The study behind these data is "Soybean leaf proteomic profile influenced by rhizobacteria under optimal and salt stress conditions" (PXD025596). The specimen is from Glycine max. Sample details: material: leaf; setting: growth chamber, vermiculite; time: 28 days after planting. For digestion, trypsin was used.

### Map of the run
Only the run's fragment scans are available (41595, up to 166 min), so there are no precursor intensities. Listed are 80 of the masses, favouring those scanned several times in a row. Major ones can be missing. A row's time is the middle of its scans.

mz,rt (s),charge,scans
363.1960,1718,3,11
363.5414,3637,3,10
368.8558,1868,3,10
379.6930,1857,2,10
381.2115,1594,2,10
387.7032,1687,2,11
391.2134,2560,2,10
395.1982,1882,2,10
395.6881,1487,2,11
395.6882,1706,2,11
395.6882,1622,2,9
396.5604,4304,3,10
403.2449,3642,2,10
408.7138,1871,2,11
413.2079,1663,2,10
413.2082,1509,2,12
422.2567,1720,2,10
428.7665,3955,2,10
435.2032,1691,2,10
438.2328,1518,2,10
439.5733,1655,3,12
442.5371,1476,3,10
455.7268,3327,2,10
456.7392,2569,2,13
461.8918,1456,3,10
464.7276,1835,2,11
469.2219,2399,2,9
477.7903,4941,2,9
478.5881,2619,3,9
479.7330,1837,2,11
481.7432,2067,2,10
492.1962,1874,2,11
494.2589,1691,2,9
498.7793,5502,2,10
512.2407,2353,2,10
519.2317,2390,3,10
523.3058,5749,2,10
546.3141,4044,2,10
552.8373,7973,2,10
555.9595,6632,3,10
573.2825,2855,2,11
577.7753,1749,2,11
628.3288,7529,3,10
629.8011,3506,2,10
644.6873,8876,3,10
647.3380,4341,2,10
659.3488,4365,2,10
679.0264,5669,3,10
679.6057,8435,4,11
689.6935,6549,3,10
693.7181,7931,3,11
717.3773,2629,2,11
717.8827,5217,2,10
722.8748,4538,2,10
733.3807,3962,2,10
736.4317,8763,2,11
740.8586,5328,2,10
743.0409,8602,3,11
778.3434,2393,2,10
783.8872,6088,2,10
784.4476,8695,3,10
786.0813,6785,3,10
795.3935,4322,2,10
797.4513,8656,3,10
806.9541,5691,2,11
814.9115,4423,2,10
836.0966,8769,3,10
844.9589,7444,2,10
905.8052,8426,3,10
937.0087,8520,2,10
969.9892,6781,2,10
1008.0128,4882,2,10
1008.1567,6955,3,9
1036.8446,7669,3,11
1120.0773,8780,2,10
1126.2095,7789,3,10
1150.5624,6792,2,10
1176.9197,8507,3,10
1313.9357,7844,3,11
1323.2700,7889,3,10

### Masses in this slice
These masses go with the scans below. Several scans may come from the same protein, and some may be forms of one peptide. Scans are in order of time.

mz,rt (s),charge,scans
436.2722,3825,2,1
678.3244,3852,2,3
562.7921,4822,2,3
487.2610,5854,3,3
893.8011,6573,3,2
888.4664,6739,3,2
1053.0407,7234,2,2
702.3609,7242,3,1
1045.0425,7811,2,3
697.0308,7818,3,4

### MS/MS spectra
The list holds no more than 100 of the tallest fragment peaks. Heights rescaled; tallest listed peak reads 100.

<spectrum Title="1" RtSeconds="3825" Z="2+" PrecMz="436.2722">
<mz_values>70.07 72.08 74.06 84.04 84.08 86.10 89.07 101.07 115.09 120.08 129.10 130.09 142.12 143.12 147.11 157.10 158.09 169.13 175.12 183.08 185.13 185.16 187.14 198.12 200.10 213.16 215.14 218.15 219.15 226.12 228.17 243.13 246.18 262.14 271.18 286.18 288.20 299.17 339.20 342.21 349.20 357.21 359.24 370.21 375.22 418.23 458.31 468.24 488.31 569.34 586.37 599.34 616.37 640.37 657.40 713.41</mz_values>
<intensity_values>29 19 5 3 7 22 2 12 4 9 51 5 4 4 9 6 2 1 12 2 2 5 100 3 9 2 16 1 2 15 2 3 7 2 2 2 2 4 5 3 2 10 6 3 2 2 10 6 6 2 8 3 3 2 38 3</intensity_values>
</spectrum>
Best candidate: TIAQVALR
Confidence: high
From: NADP-dependent oxidoreductase domain-containing protein (CHR2, I1MQN7)
Marked peaks:
- imm(V), 72.08
- a1, 74.06
- imm(Q-NH3), 84.04
- imm(L/I), 86.10
- imm(Q), 101.07
- y1-NH3, 158.09
- y1, 175.12
- IA internal, 185.13
- a2, 187.14
- AQ internal, 200.10
- b2, 215.14
- y2-NH3, 271.18
- b3, 286.18
- y2, 288.20
- AQV internal, 299.17
- y3-NH3, 342.21
- y3, 359.24
- AQVA internal, 370.21
- y4, 458.31
- y5-NH3, 569.34
- y5, 586.37
- y6-NH3, 640.37
- y6, 657.40

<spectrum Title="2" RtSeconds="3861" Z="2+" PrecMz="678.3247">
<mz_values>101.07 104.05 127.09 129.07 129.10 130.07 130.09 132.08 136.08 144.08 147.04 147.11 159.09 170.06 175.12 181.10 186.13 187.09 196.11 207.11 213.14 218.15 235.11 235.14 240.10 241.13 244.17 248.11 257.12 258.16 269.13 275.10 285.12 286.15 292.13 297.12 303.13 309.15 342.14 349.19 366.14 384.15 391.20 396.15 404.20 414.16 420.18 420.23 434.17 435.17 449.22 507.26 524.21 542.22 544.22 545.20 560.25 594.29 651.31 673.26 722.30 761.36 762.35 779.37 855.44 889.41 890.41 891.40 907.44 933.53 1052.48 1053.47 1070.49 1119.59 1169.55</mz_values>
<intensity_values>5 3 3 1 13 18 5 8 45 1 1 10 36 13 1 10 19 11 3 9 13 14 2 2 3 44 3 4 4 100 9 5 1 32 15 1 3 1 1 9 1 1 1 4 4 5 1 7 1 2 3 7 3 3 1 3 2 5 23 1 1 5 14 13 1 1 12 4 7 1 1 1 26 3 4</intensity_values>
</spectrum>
Best candidate: WVYQQGSSAMAK
Confidence: high
From: NADP-dependent oxidoreductase domain-containing protein (CHR2, I1MQN7)
Marked peaks:
- imm(Q), 101.07
- imm(M), 104.05
- y1-H2O, 129.10
- y1-NH3, 130.09
- imm(Y), 136.08
- y1, 147.11
- imm(W), 159.09
- y2, 218.15
- QQ internal, 257.12
- a2, 258.16
- b2, 286.15
- YQ internal, 292.13
- GSSA internal, 303.13
- y3, 349.19
- VYQ internal, 391.20
- b3, 449.22
- y5, 507.26
- b4-NH3, 560.25
- y6, 594.29
- y7, 651.31
- y8-H2O, 761.36
- y8, 779.37
- y9-NH3, 890.41
- y9, 907.44
- y10-H2O, 1052.48
- y10-NH3, 1053.47
- y10, 1070.49

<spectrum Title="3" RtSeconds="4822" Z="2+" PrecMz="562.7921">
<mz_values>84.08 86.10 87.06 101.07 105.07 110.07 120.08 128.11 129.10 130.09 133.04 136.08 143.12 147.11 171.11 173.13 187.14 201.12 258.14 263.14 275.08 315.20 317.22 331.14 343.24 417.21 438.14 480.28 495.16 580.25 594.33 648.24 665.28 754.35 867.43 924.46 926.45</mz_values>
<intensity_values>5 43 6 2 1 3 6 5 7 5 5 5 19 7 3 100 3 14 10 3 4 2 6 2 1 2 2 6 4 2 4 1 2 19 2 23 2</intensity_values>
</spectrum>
Best candidate: SIGIC(+57.02)NYGIK
Confidence: high
From: NADP-dependent oxidoreductase domain-containing protein (CHR2, I1MQN7)
Marked peaks:
- imm(K-NH3), 84.08
- imm(L/I), 86.10
- imm(N), 87.06
- y1-H2O, 129.10
- y1-NH3, 130.09
- imm(C(cam)), 133.04
- imm(Y), 136.08
- IG-CO internal, 143.12
- y1, 147.11
- IG internal, 171.11
- a2, 173.13
- b2, 201.12
- b3, 258.14
- C(+57.02)N internal, 275.08
- y3, 317.22
- GIC(+57.02) internal, 331.14
- C(+57.02)NY internal, 438.14
- y4, 480.28
- C(+57.02)NYG internal, 495.16
- y5, 594.33
- y6, 754.35
- y7, 867.43
- y8, 924.46

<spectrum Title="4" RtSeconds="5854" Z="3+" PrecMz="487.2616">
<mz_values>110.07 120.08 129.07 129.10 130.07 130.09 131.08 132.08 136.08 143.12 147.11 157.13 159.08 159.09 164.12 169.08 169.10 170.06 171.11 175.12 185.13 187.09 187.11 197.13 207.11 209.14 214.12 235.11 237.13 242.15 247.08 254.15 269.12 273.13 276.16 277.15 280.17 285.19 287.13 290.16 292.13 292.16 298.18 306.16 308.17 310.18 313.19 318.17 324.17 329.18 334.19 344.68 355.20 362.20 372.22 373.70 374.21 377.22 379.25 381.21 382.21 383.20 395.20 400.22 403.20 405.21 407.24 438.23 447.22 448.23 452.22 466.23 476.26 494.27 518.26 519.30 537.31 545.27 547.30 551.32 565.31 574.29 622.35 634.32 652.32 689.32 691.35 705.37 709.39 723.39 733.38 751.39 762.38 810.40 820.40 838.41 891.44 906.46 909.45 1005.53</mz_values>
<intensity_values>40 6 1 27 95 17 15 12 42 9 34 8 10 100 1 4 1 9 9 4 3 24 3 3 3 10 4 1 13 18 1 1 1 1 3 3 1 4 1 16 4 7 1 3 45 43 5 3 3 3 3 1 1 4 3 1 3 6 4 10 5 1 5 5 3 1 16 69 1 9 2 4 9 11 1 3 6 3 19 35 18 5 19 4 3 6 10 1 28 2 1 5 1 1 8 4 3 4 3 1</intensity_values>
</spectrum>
Best candidate: GIHVSAWSALGAYK
Confidence: high
From: NADP-dependent oxidoreductase domain-containing protein (CHR2, I1MQN7)
Marked peaks:
- imm(H), 110.07
- GA internal, 129.07
- y1-H2O, 129.10
- y1-NH3, 130.09
- SA-CO internal, 131.08
- imm(Y), 136.08
- a2, 143.12
- y1, 147.11
- AL-CO internal, 157.13
- SA internal, 159.08
- imm(W), 159.09
- VS-H2O internal, 169.10
- b2, 171.11
- AL internal, 185.13
- VS internal, 187.11
- AY-CO internal, 207.11
- HV-CO internal, 209.14
- AY internal, 235.11
- HV internal, 237.13
- ALG internal, 242.15
- y5++, 276.16
- a3, 280.17
- b3-H2O, 290.16
- GAY internal, 292.13
- y2-H2O, 292.16
- HVS-H2O internal, 306.16
- b3, 308.17
- y2, 310.18
- ALGA internal, 313.19
- HVS internal, 324.17
- SALG internal, 329.18
- y7++, 355.20
- a4, 379.25
- y3, 381.21
- HVSA internal, 395.20
- LGAY internal, 405.21
- b4, 407.24
- y4, 438.23
- b5-H2O, 476.26
- b5, 494.27
- y10-H2O++, 518.26
- a6, 537.31
- b6-H2O, 547.30
- y5, 551.32
- b6, 565.31
- y6, 622.35
- y7, 709.39
- a7, 723.39
- b7-H2O, 733.38
- b7, 751.39
- b8-H2O, 820.40
- b8, 838.41
- b9-H2O, 891.44
- b9, 909.45

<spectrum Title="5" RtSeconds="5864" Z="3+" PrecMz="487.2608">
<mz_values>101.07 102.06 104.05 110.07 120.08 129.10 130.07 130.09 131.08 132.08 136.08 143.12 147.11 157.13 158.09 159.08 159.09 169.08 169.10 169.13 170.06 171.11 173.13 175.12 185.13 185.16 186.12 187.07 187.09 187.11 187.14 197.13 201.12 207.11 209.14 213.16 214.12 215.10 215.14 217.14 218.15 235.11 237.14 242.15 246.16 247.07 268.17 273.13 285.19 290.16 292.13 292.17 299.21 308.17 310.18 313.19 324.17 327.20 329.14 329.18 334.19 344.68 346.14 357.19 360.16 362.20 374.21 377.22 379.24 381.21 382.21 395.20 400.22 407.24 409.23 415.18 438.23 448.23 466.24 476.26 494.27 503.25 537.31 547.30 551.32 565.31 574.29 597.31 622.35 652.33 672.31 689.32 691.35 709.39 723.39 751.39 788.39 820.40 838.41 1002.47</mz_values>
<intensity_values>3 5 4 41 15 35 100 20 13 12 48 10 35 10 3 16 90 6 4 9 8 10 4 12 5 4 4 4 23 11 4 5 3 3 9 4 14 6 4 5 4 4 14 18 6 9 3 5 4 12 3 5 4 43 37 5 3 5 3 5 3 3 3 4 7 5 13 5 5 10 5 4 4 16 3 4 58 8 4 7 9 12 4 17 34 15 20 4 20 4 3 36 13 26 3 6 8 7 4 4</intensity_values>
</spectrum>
Same precursor as scan 4 and at about the same time. Recurring here: that scan's b8, y1, y2, y3, y4, y5, y6 and y7.
Best candidate: GIHVSAWSALGAYK
Confidence: high
From: NADP-dependent oxidoreductase domain-containing protein (CHR2, I1MQN7)
Marked peaks:
- imm(H), 110.07
- y1-H2O, 129.10
- y1-NH3, 130.09
- SA-CO internal, 131.08
- imm(Y), 136.08
- a2, 143.12
- y1, 147.11
- AL-CO internal, 157.13
- SA internal, 159.08
- imm(W), 159.09
- VS-H2O internal, 169.10
- b2, 171.11
- AL internal, 185.13
- VS internal, 187.11
- AY-CO internal, 207.11
- HV-CO internal, 209.14
- AY internal, 235.11
- HV internal, 237.14
- ALG internal, 242.15
- b3-H2O, 290.16
- GAY internal, 292.13
- y2-H2O, 292.17
- b3, 308.17
- y2, 310.18
- ALGA internal, 313.19
- HVS internal, 324.17
- SALG internal, 329.18
- a4, 379.24
- y3, 381.21
- HVSA internal, 395.20
- b4, 407.24
- y4, 438.23
- b5-H2O, 476.26
- b5, 494.27
- b6-H2O, 547.30
- y5, 551.32
- b6, 565.31
- y6, 622.35
- y7, 709.39
- b7, 751.39
- b8-H2O, 820.40
- b8, 838.41

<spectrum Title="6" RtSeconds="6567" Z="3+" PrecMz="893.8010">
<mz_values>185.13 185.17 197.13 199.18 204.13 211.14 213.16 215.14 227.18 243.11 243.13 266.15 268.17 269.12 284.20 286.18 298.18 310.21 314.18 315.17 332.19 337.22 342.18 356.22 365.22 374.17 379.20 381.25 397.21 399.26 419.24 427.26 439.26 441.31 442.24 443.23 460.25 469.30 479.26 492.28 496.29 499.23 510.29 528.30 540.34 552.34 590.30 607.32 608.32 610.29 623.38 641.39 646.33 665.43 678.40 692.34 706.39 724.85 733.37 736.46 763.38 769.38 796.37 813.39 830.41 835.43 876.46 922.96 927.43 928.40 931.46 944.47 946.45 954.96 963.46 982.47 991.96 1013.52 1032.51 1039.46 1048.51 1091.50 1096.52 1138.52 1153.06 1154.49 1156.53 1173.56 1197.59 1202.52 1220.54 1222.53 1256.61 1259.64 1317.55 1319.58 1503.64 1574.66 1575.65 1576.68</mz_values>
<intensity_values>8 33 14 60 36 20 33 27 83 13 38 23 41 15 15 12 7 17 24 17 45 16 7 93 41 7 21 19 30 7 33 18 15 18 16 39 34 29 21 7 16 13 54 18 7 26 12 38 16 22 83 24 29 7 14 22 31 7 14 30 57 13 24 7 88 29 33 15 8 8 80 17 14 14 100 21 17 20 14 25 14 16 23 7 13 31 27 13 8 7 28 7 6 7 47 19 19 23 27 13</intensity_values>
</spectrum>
Best candidate: LLEIATIPPAVNQVEM(+15.99)NPSWQQGK
Confidence: high
From: NADP-dependent oxidoreductase domain-containing protein (CHR2, I1MQN7)
Marked peaks:
- a2, 199.18
- y2, 204.13
- b2, 227.18
- PPA internal, 266.15
- PAV internal, 268.17
- IAT internal, 286.18
- y3-H2O, 314.18
- y3-NH3, 315.17
- y3, 332.19
- VNQ internal, 342.18
- b3, 356.22
- PPAV internal, 365.22
- IATI internal, 399.26
- LEIA internal, 427.26
- a4, 441.31
- y4-H2O, 442.24
- y4-NH3, 443.23
- y4, 460.25
- b4, 469.30
- PPAVN internal, 479.26
- PSWQ internal, 499.23
- b5, 540.34
- PPAVNQ internal, 607.32
- b6-H2O, 623.38
- b6, 641.39
- y5, 646.33
- y6, 733.37
- b7-H2O, 736.46
- y7-NH3, 813.39
- y7, 830.41
- y8-NH3, 927.43
- y17-CH4SO++, 931.46
- y8, 944.47
- y17-NH3++, 954.96
- y17++, 963.46
- y9, 1091.50
- y10-CH4SO, 1156.53
- y10-H2O, 1202.52
- y10, 1220.54

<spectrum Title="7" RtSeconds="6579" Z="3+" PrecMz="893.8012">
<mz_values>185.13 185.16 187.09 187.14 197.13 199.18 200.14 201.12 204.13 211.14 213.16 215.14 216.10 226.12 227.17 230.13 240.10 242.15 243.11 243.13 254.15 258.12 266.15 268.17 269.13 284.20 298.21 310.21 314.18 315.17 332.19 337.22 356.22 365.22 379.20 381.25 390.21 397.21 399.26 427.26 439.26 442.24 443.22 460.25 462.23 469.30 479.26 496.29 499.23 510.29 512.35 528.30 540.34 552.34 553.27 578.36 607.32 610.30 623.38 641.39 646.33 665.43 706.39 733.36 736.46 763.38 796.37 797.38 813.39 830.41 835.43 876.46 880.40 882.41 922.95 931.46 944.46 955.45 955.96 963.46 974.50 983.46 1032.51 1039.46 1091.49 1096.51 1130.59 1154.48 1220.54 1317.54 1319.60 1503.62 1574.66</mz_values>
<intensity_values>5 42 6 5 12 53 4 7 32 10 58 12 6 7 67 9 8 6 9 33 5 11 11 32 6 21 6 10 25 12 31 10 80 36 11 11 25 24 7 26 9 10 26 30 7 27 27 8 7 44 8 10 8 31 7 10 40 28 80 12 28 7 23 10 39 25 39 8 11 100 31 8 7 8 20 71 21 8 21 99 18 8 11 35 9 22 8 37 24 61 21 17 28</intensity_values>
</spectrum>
Same precursor as scan 6 and at about the same time. Shared peaks include that scan's y4, y5, y6, y7, y8, y9, y10 and y17++.
Best candidate: LLEIATIPPAVNQVEM(+15.99)NPSWQQGK
Confidence: high
From: NADP-dependent oxidoreductase domain-containing protein (CHR2, I1MQN7)
Marked peaks:
- a2, 199.18
- y2, 204.13
- b2, 227.17
- PPA internal, 266.15
- PAV internal, 268.17
- y3-H2O, 314.18
- y3-NH3, 315.17
- y3, 332.19
- b3, 356.22
- PPAV internal, 365.22
- IATI internal, 399.26
- LEIA internal, 427.26
- y4-NH3, 443.22
- y4, 460.25
- b4, 469.30
- PPAVN internal, 479.26
- PSWQ internal, 499.23
- a5, 512.35
- b5, 540.34
- PPAVNQ internal, 607.32
- b6-H2O, 623.38
- b6, 641.39
- y5, 646.33
- y6, 733.36
- b7-H2O, 736.46
- y7-NH3, 813.39
- y7, 830.41
- y17-CH4SO++, 931.46
- y8, 944.46
- y17++, 963.46
- y9, 1091.49
- y10, 1220.54
- y11, 1319.60

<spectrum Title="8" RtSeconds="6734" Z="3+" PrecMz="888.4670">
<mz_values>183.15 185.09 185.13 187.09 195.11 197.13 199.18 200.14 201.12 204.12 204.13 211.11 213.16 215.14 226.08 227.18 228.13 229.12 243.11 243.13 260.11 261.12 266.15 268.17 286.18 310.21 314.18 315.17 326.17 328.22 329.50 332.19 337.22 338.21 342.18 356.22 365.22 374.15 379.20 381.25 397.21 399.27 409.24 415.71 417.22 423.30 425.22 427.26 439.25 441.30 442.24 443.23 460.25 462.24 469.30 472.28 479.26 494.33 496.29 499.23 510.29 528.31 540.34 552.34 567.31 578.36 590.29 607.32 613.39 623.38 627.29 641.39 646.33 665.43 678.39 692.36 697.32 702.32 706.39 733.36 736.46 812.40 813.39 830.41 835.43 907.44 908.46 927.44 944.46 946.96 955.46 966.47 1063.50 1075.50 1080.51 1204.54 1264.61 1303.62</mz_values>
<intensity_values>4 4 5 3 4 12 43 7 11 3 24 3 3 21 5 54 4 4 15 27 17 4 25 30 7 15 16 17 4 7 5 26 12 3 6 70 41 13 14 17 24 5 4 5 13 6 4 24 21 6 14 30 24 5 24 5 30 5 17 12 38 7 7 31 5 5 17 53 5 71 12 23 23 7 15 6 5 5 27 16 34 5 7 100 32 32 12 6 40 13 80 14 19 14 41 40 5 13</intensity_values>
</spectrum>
Relative to scan 6, the neutral mass is about 16.00 Da lighter. Shared peaks include scan 6's b6, y2, y3, y4, y5, y6, y7 and y8. Moved by the same mass, divided by the ion's charge: that scan's y9 to 1075.50, y10 to 1204.54, y17++ to 955.46.
Best candidate: LLEIATIPPAVNQVEMNPSWQQGK
Confidence: high
From: NADP-dependent oxidoreductase domain-containing protein (CHR2, I1MQN7)
Marked peaks:
- PS internal, 185.09
- IA internal, 185.13
- PP internal, 195.11
- TI-H2O internal, 197.13
- a2, 199.18
- QV-CO internal, 200.14
- VE-CO internal, 201.12
- y2, 204.13
- VE-H2O internal, 211.11
- TI internal, 215.14
- b2, 227.18
- QV internal, 228.13
- VE internal, 229.12
- NQ internal, 243.11
- LE internal, 243.13
- PPA internal, 266.15
- PAV internal, 268.17
- IAT internal, 286.18
- y3-NH3, 315.17
- a3, 328.22
- y3, 332.19
- b3-H2O, 338.21
- VNQ internal, 342.18
- b3, 356.22
- PPAV internal, 365.22
- TIPP internal, 409.24
- y7++, 415.71
- LEIA internal, 427.26
- y4-H2O, 442.24
- y4-NH3, 443.23
- y4, 460.25
- b4, 469.30
- PPAVN internal, 479.26
- PSWQ internal, 499.23
- b5, 540.34
- PPAVNQ internal, 607.32
- a6, 613.39
- b6-H2O, 623.38
- PSWQQ internal, 627.29
- b6, 641.39
- y5, 646.33
- y6, 733.36
- b7-H2O, 736.46
- y7-H2O, 812.40
- y7-NH3, 813.39
- y7, 830.41
- y8-NH3, 927.44
- y8, 944.46
- y17-NH3++, 946.96
- y17++, 955.46
- y9, 1075.50
- y10, 1204.54
- y11, 1303.62

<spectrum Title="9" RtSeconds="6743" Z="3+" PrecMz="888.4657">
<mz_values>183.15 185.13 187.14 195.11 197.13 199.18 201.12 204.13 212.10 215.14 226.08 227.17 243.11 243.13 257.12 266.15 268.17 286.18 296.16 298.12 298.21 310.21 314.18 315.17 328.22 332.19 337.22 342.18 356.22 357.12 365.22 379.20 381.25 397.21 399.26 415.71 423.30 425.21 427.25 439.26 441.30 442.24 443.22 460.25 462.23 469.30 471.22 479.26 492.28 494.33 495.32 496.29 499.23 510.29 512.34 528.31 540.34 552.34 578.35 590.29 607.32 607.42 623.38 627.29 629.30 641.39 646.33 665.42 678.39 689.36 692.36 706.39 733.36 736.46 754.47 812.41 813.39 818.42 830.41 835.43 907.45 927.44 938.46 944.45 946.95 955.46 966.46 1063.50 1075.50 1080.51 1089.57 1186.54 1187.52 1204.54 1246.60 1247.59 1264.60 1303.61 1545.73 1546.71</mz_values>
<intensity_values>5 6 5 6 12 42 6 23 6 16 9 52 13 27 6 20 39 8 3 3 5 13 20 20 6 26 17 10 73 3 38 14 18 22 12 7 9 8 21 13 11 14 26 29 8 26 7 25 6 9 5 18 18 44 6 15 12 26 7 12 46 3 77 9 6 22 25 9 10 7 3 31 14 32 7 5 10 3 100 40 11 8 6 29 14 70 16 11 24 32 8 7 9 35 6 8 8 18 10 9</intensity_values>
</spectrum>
The same precursor as scan 8 and at about the same time. The peaks in common include scan 8's y6, y7, y7++, y8, y9, y10, y11 and y17++.
Best candidate: LLEIATIPPAVNQVEMNPSWQQGK
Confidence: high
From: NADP-dependent oxidoreductase domain-containing protein (CHR2, I1MQN7)
Marked peaks:
- IA internal, 185.13
- TI-CO internal, 187.14
- PP internal, 195.11
- TI-H2O internal, 197.13
- a2, 199.18
- y2, 204.13
- NP internal, 212.10
- TI internal, 215.14
- b2, 227.17
- NQ internal, 243.11
- LE internal, 243.13
- QQ internal, 257.12
- PPA internal, 266.15
- PAV internal, 268.17
- IAT internal, 286.18
- y3-NH3, 315.17
- a3, 328.22
- y3, 332.19
- VNQ internal, 342.18
- b3, 356.22
- PPAV internal, 365.22
- IATI internal, 399.26
- y7++, 415.71
- LEIA internal, 427.25
- a4, 441.30
- y4-NH3, 443.22
- y4, 460.25
- b4, 469.30
- PPAVN internal, 479.26
- PSWQ internal, 499.23
- a5, 512.34
- b5, 540.34
- PPAVNQ internal, 607.32
- b6-H2O, 623.38
- PSWQQ internal, 627.29
- y5-NH3, 629.30
- b6, 641.39
- y5, 646.33
- y6, 733.36
- b7-H2O, 736.46
- b7, 754.47
- y7-H2O, 812.41
- y7-NH3, 813.39
- y7, 830.41
- y8, 944.45
- y17-NH3++, 946.95
- y17++, 955.46
- y9, 1075.50
- y10-H2O, 1186.54
- y10-NH3, 1187.52
- y10, 1204.54
- y11, 1303.61

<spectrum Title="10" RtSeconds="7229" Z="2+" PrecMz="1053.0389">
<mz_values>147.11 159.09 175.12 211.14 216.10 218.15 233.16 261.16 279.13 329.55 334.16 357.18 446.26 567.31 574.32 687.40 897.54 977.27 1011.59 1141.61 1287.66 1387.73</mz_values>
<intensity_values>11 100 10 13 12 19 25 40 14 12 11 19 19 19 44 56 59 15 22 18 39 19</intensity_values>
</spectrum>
Best candidate: IFWGSGAVM(+15.99)ENPILQDIAK
Confidence: high
From: NADP-dependent oxidoreductase domain-containing protein (CHR2, I1MQN7)
Marked peaks:
- y1, 147.11
- imm(W), 159.09
- PI internal, 211.14
- SGA internal, 216.10
- y2, 218.15
- a2, 233.16
- b2, 261.16
- FW internal, 334.16
- LQD internal, 357.18
- y4, 446.26
- PILQD internal, 567.31
- y5, 574.32
- y6, 687.40
- y8, 897.54
- y9, 1011.59
- y11, 1287.66

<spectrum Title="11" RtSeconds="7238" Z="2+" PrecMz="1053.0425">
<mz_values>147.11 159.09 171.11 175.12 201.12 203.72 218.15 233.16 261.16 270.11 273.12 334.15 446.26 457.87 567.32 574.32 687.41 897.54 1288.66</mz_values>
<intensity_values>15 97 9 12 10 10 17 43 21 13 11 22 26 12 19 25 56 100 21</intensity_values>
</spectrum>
The same precursor as scan 10 and at about the same time. Shared peaks include scan 10's b2, y1, y2, y4, y5, y6 and y8.
Best candidate: IFWGSGAVM(+15.99)ENPILQDIAK
Confidence: fairly high
From: NADP-dependent oxidoreductase domain-containing protein (CHR2, I1MQN7)
Marked peaks:
- y1, 147.11
- imm(W), 159.09
- AV internal, 171.11
- y2-NH3, 201.12
- y2, 218.15
- a2, 233.16
- b2, 261.16
- GSGA internal, 273.12
- FW internal, 334.15
- y4, 446.26
- y5, 574.32
- y6, 687.41
- y8, 897.54

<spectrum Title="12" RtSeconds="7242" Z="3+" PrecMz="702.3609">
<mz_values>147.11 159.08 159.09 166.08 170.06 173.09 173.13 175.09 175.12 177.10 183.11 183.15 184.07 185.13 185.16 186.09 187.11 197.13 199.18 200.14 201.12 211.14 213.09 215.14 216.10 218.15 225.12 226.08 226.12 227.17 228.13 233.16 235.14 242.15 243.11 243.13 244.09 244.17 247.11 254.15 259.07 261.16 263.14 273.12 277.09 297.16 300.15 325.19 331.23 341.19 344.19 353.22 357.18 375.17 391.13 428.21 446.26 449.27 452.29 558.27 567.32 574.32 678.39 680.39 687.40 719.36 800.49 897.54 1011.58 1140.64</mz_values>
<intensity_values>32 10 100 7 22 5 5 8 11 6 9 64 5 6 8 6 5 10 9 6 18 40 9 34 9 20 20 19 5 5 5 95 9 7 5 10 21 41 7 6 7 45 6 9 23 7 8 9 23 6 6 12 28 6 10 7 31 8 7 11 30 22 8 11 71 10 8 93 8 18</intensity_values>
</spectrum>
The same neutral mass as scan 10, in a different charge state and at about the same time. Recurring here: that scan's b2, y1, y2, y4, y5, y6, y8 and y9.
Best candidate: IFWGSGAVM(+15.99)ENPILQDIAK
Confidence: high
From: NADP-dependent oxidoreductase domain-containing protein (CHR2, I1MQN7)
Marked peaks:
- y1, 147.11
- imm(W), 159.09
- PI-CO internal, 183.15
- IA internal, 185.13
- IL-CO internal, 199.18
- y2-H2O, 200.14
- y2-NH3, 201.12
- PI internal, 211.14
- SGA internal, 216.10
- y2, 218.15
- EN-H2O internal, 226.08
- IL internal, 227.17
- GAV internal, 228.13
- a2, 233.16
- LQ internal, 242.15
- EN internal, 244.09
- VM(+15.99) internal, 247.11
- b2, 261.16
- GSGA internal, 273.12
- M(+15.99)E internal, 277.09
- DIA internal, 300.15
- NPI internal, 325.19
- y3, 331.23
- LQD internal, 357.18
- GAVM(+15.99) internal, 375.17
- M(+15.99)EN internal, 391.13
- QDIA internal, 428.21
- y4, 446.26
- y8++, 449.27
- PILQ internal, 452.29
- PILQD internal, 567.32
- y5, 574.32
- y6, 687.40
- b7, 719.36
- y7, 800.49
- y8, 897.54
- y9, 1011.58
- y10, 1140.64

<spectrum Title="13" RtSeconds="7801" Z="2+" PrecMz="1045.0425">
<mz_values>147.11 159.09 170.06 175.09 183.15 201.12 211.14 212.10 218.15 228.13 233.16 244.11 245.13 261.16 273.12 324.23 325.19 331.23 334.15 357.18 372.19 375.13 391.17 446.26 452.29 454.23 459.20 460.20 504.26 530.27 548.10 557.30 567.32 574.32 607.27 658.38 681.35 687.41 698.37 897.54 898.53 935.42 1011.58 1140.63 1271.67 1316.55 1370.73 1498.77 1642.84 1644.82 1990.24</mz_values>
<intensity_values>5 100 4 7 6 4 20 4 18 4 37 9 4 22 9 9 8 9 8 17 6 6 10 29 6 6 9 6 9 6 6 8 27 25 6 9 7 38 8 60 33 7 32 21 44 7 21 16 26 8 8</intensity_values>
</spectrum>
Against scan 12, this peptide measures about 15.99 Da lighter. The peaks in common include that scan's y2, y3, y4, y5, y6, y8, y9 and y10.
Best candidate: IFWGSGAVMENPILQDIAK
Confidence: high
From: NADP-dependent oxidoreductase domain-containing protein (CHR2, I1MQN7)
Marked peaks:
- y1, 147.11
- imm(W), 159.09
- PI-CO internal, 183.15
- y2-NH3, 201.12
- PI internal, 211.14
- NP internal, 212.10
- y2, 218.15
- GAV internal, 228.13
- a2, 233.16
- WG internal, 244.11
- b2, 261.16
- GSGA internal, 273.12
- PIL internal, 324.23
- NPI internal, 325.19
- y3, 331.23
- FW internal, 334.15
- LQD internal, 357.18
- MEN internal, 375.13
- FWG internal, 391.17
- y4, 446.26
- PILQ internal, 452.29
- ENPI internal, 454.23
- b4, 504.26
- y5-NH3, 557.30
- PILQD internal, 567.32
- y5, 574.32
- y6, 687.41
- y8, 897.54
- y9, 1011.58
- y10, 1140.63
- y11, 1271.67
- y12, 1370.73
- y14, 1498.77
- y16, 1642.84

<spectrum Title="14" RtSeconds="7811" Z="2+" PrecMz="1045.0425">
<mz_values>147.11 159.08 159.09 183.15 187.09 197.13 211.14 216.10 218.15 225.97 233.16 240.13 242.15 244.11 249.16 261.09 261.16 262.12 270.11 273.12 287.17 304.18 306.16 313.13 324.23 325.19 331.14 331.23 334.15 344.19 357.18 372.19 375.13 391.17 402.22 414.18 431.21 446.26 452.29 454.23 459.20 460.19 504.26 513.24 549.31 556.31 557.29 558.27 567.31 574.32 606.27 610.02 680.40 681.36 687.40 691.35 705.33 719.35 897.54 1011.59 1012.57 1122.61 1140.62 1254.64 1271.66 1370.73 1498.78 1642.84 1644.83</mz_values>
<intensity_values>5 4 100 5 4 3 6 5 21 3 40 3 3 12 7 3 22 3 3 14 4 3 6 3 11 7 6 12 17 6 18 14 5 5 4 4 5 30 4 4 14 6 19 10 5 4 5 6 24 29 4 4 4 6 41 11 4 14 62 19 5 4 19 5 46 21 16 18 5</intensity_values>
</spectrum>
The same precursor as scan 13 and at about the same time. Shared peaks include scan 13's y6, y8, y9, y10, y11, y12, y14 and y16.
Best candidate: IFWGSGAVMENPILQDIAK
Confidence: high
From: NADP-dependent oxidoreductase domain-containing protein (CHR2, I1MQN7)
Marked peaks:
- y1, 147.11
- imm(W), 159.09
- PI-CO internal, 183.15
- PI internal, 211.14
- SGA internal, 216.10
- y2, 218.15
- a2, 233.16
- LQ internal, 242.15
- WG internal, 244.11
- ME internal, 261.09
- b2, 261.16
- GSGA internal, 273.12
- FW-CO internal, 306.16
- WGS-H2O internal, 313.13
- PIL internal, 324.23
- NPI internal, 325.19
- WGS internal, 331.14
- y3, 331.23
- FW internal, 334.15
- LQD internal, 357.18
- MEN internal, 375.13
- FWG internal, 391.17
- y4, 446.26
- PILQ internal, 452.29
- b4, 504.26
- y5-H2O, 556.31
- y5-NH3, 557.29
- PILQD internal, 567.31
- y5, 574.32
- PILQDI internal, 680.40
- y6, 687.40
- a7, 691.35
- b7, 719.35
- y8, 897.54
- y9, 1011.59
- y10-H2O, 1122.61
- y10, 1140.62
- y11-NH3, 1254.64
- y11, 1271.66
- y12, 1370.73
- y14, 1498.78
- y16, 1642.84

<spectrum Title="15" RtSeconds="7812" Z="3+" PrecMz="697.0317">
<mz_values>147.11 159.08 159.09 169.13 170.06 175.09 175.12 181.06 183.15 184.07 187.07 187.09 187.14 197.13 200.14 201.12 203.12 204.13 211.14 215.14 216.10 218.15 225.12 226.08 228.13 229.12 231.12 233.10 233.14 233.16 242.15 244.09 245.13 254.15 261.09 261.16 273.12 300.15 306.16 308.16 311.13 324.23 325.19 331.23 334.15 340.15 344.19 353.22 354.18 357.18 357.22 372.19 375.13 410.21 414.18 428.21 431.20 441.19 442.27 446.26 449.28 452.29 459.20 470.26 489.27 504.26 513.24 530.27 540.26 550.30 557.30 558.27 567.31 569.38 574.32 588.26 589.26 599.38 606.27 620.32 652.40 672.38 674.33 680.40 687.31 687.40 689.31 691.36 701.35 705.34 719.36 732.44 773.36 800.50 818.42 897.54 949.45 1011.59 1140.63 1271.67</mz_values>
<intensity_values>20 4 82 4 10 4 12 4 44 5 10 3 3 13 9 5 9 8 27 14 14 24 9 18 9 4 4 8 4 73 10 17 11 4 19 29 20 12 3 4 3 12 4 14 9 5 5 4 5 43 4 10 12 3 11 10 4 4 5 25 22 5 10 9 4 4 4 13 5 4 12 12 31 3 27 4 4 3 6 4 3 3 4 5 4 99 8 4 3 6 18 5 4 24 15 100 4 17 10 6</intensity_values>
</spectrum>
The same neutral mass as scan 13, in a different charge state and at about the same time. Recurring here: that scan's y3, y4, y5, y6, y8, y9, y10 and y11.
Best candidate: IFWGSGAVMENPILQDIAK
Confidence: high
From: NADP-dependent oxidoreductase domain-containing protein (CHR2, I1MQN7)
Marked peaks:
- y1, 147.11
- imm(W), 159.09
- PI-CO internal, 183.15
- y2-H2O, 200.14
- y2-NH3, 201.12
- VM-CO internal, 203.12
- PI internal, 211.14
- SGA internal, 216.10
- y2, 218.15
- GAV internal, 228.13
- DI internal, 229.12
- VM internal, 231.12
- ME-CO internal, 233.10
- a2, 233.16
- LQ internal, 242.15
- ME internal, 261.09
- b2, 261.16
- GSGA internal, 273.12
- DIA internal, 300.15
- FW-CO internal, 306.16
- PIL internal, 324.23
- NPI internal, 325.19
- y3, 331.23
- FW internal, 334.15
- LQD internal, 357.18
- MEN internal, 375.13
- QDIA internal, 428.21
- y4, 446.26
- y8++, 449.28
- PILQ internal, 452.29
- ILQD internal, 470.26
- b4, 504.26
- y5-NH3, 557.30
- PILQD internal, 567.31
- y5, 574.32
- PILQDI internal, 680.40
- y6, 687.40
- prec-NH3+++, 691.36
- b7-H2O, 701.35
- b7, 719.36
- b8, 818.42
- y8, 897.54
- y9, 1011.59
- y10, 1140.63
- y11, 1271.67

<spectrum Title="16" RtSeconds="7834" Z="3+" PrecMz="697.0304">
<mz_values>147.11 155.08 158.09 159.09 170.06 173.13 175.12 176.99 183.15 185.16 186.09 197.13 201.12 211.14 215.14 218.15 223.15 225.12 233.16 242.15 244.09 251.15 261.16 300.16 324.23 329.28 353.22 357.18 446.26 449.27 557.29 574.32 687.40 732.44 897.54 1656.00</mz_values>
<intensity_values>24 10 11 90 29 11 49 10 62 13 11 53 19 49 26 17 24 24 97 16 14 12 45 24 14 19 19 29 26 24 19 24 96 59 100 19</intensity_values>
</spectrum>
The same neutral mass as scan 13, at another charge. Shared peaks include scan 13's b2, y1, y2, y4, y5, y6 and y8.
Best candidate: IFWGSGAVMENPILQDIAK
Confidence: fairly high
From: NADP-dependent oxidoreductase domain-containing protein (CHR2, I1MQN7)
Marked peaks:
- y1, 147.11
- imm(W), 159.09
- PI-CO internal, 183.15
- y2-NH3, 201.12
- PI internal, 211.14
- y2, 218.15
- a2, 233.16
- LQ internal, 242.15
- EN internal, 244.09
- b2, 261.16
- DIA internal, 300.16
- PIL internal, 324.23
- LQD internal, 357.18
- y4, 446.26
- y8++, 449.27
- y5-NH3, 557.29
- y5, 574.32
- y6, 687.40
- y8, 897.54

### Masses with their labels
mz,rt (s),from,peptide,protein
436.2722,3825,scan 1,TIAQVALR,CHR2
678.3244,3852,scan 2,WVYQQGSSAMAK,CHR2
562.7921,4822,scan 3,SIGIC(+57.02)NYGIK,CHR2
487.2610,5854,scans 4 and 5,GIHVSAWSALGAYK,CHR2
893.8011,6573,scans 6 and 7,LLEIATIPPAVNQVEM(+15.99)NPSWQQGK,CHR2
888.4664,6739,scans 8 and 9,LLEIATIPPAVNQVEMNPSWQQGK,CHR2
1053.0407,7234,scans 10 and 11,IFWGSGAVM(+15.99)ENPILQDIAK,CHR2
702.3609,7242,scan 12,IFWGSGAVM(+15.99)ENPILQDIAK,CHR2
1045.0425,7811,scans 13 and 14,IFWGSGAVMENPILQDIAK,CHR2
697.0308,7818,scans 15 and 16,IFWGSGAVMENPILQDIAK,CHR2

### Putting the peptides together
- Scans 1, 2, 3, 4, 5, 6, 7, 8, 9, 10, 11, 12, 13, 14, 15 and 16: 6 peptides of NADP-dependent oxidoreductase domain-containing protein (CHR2, I1MQN7). These scans cover residues 162-171, 176-199, 208-240 and 245-264 of its 322 residues.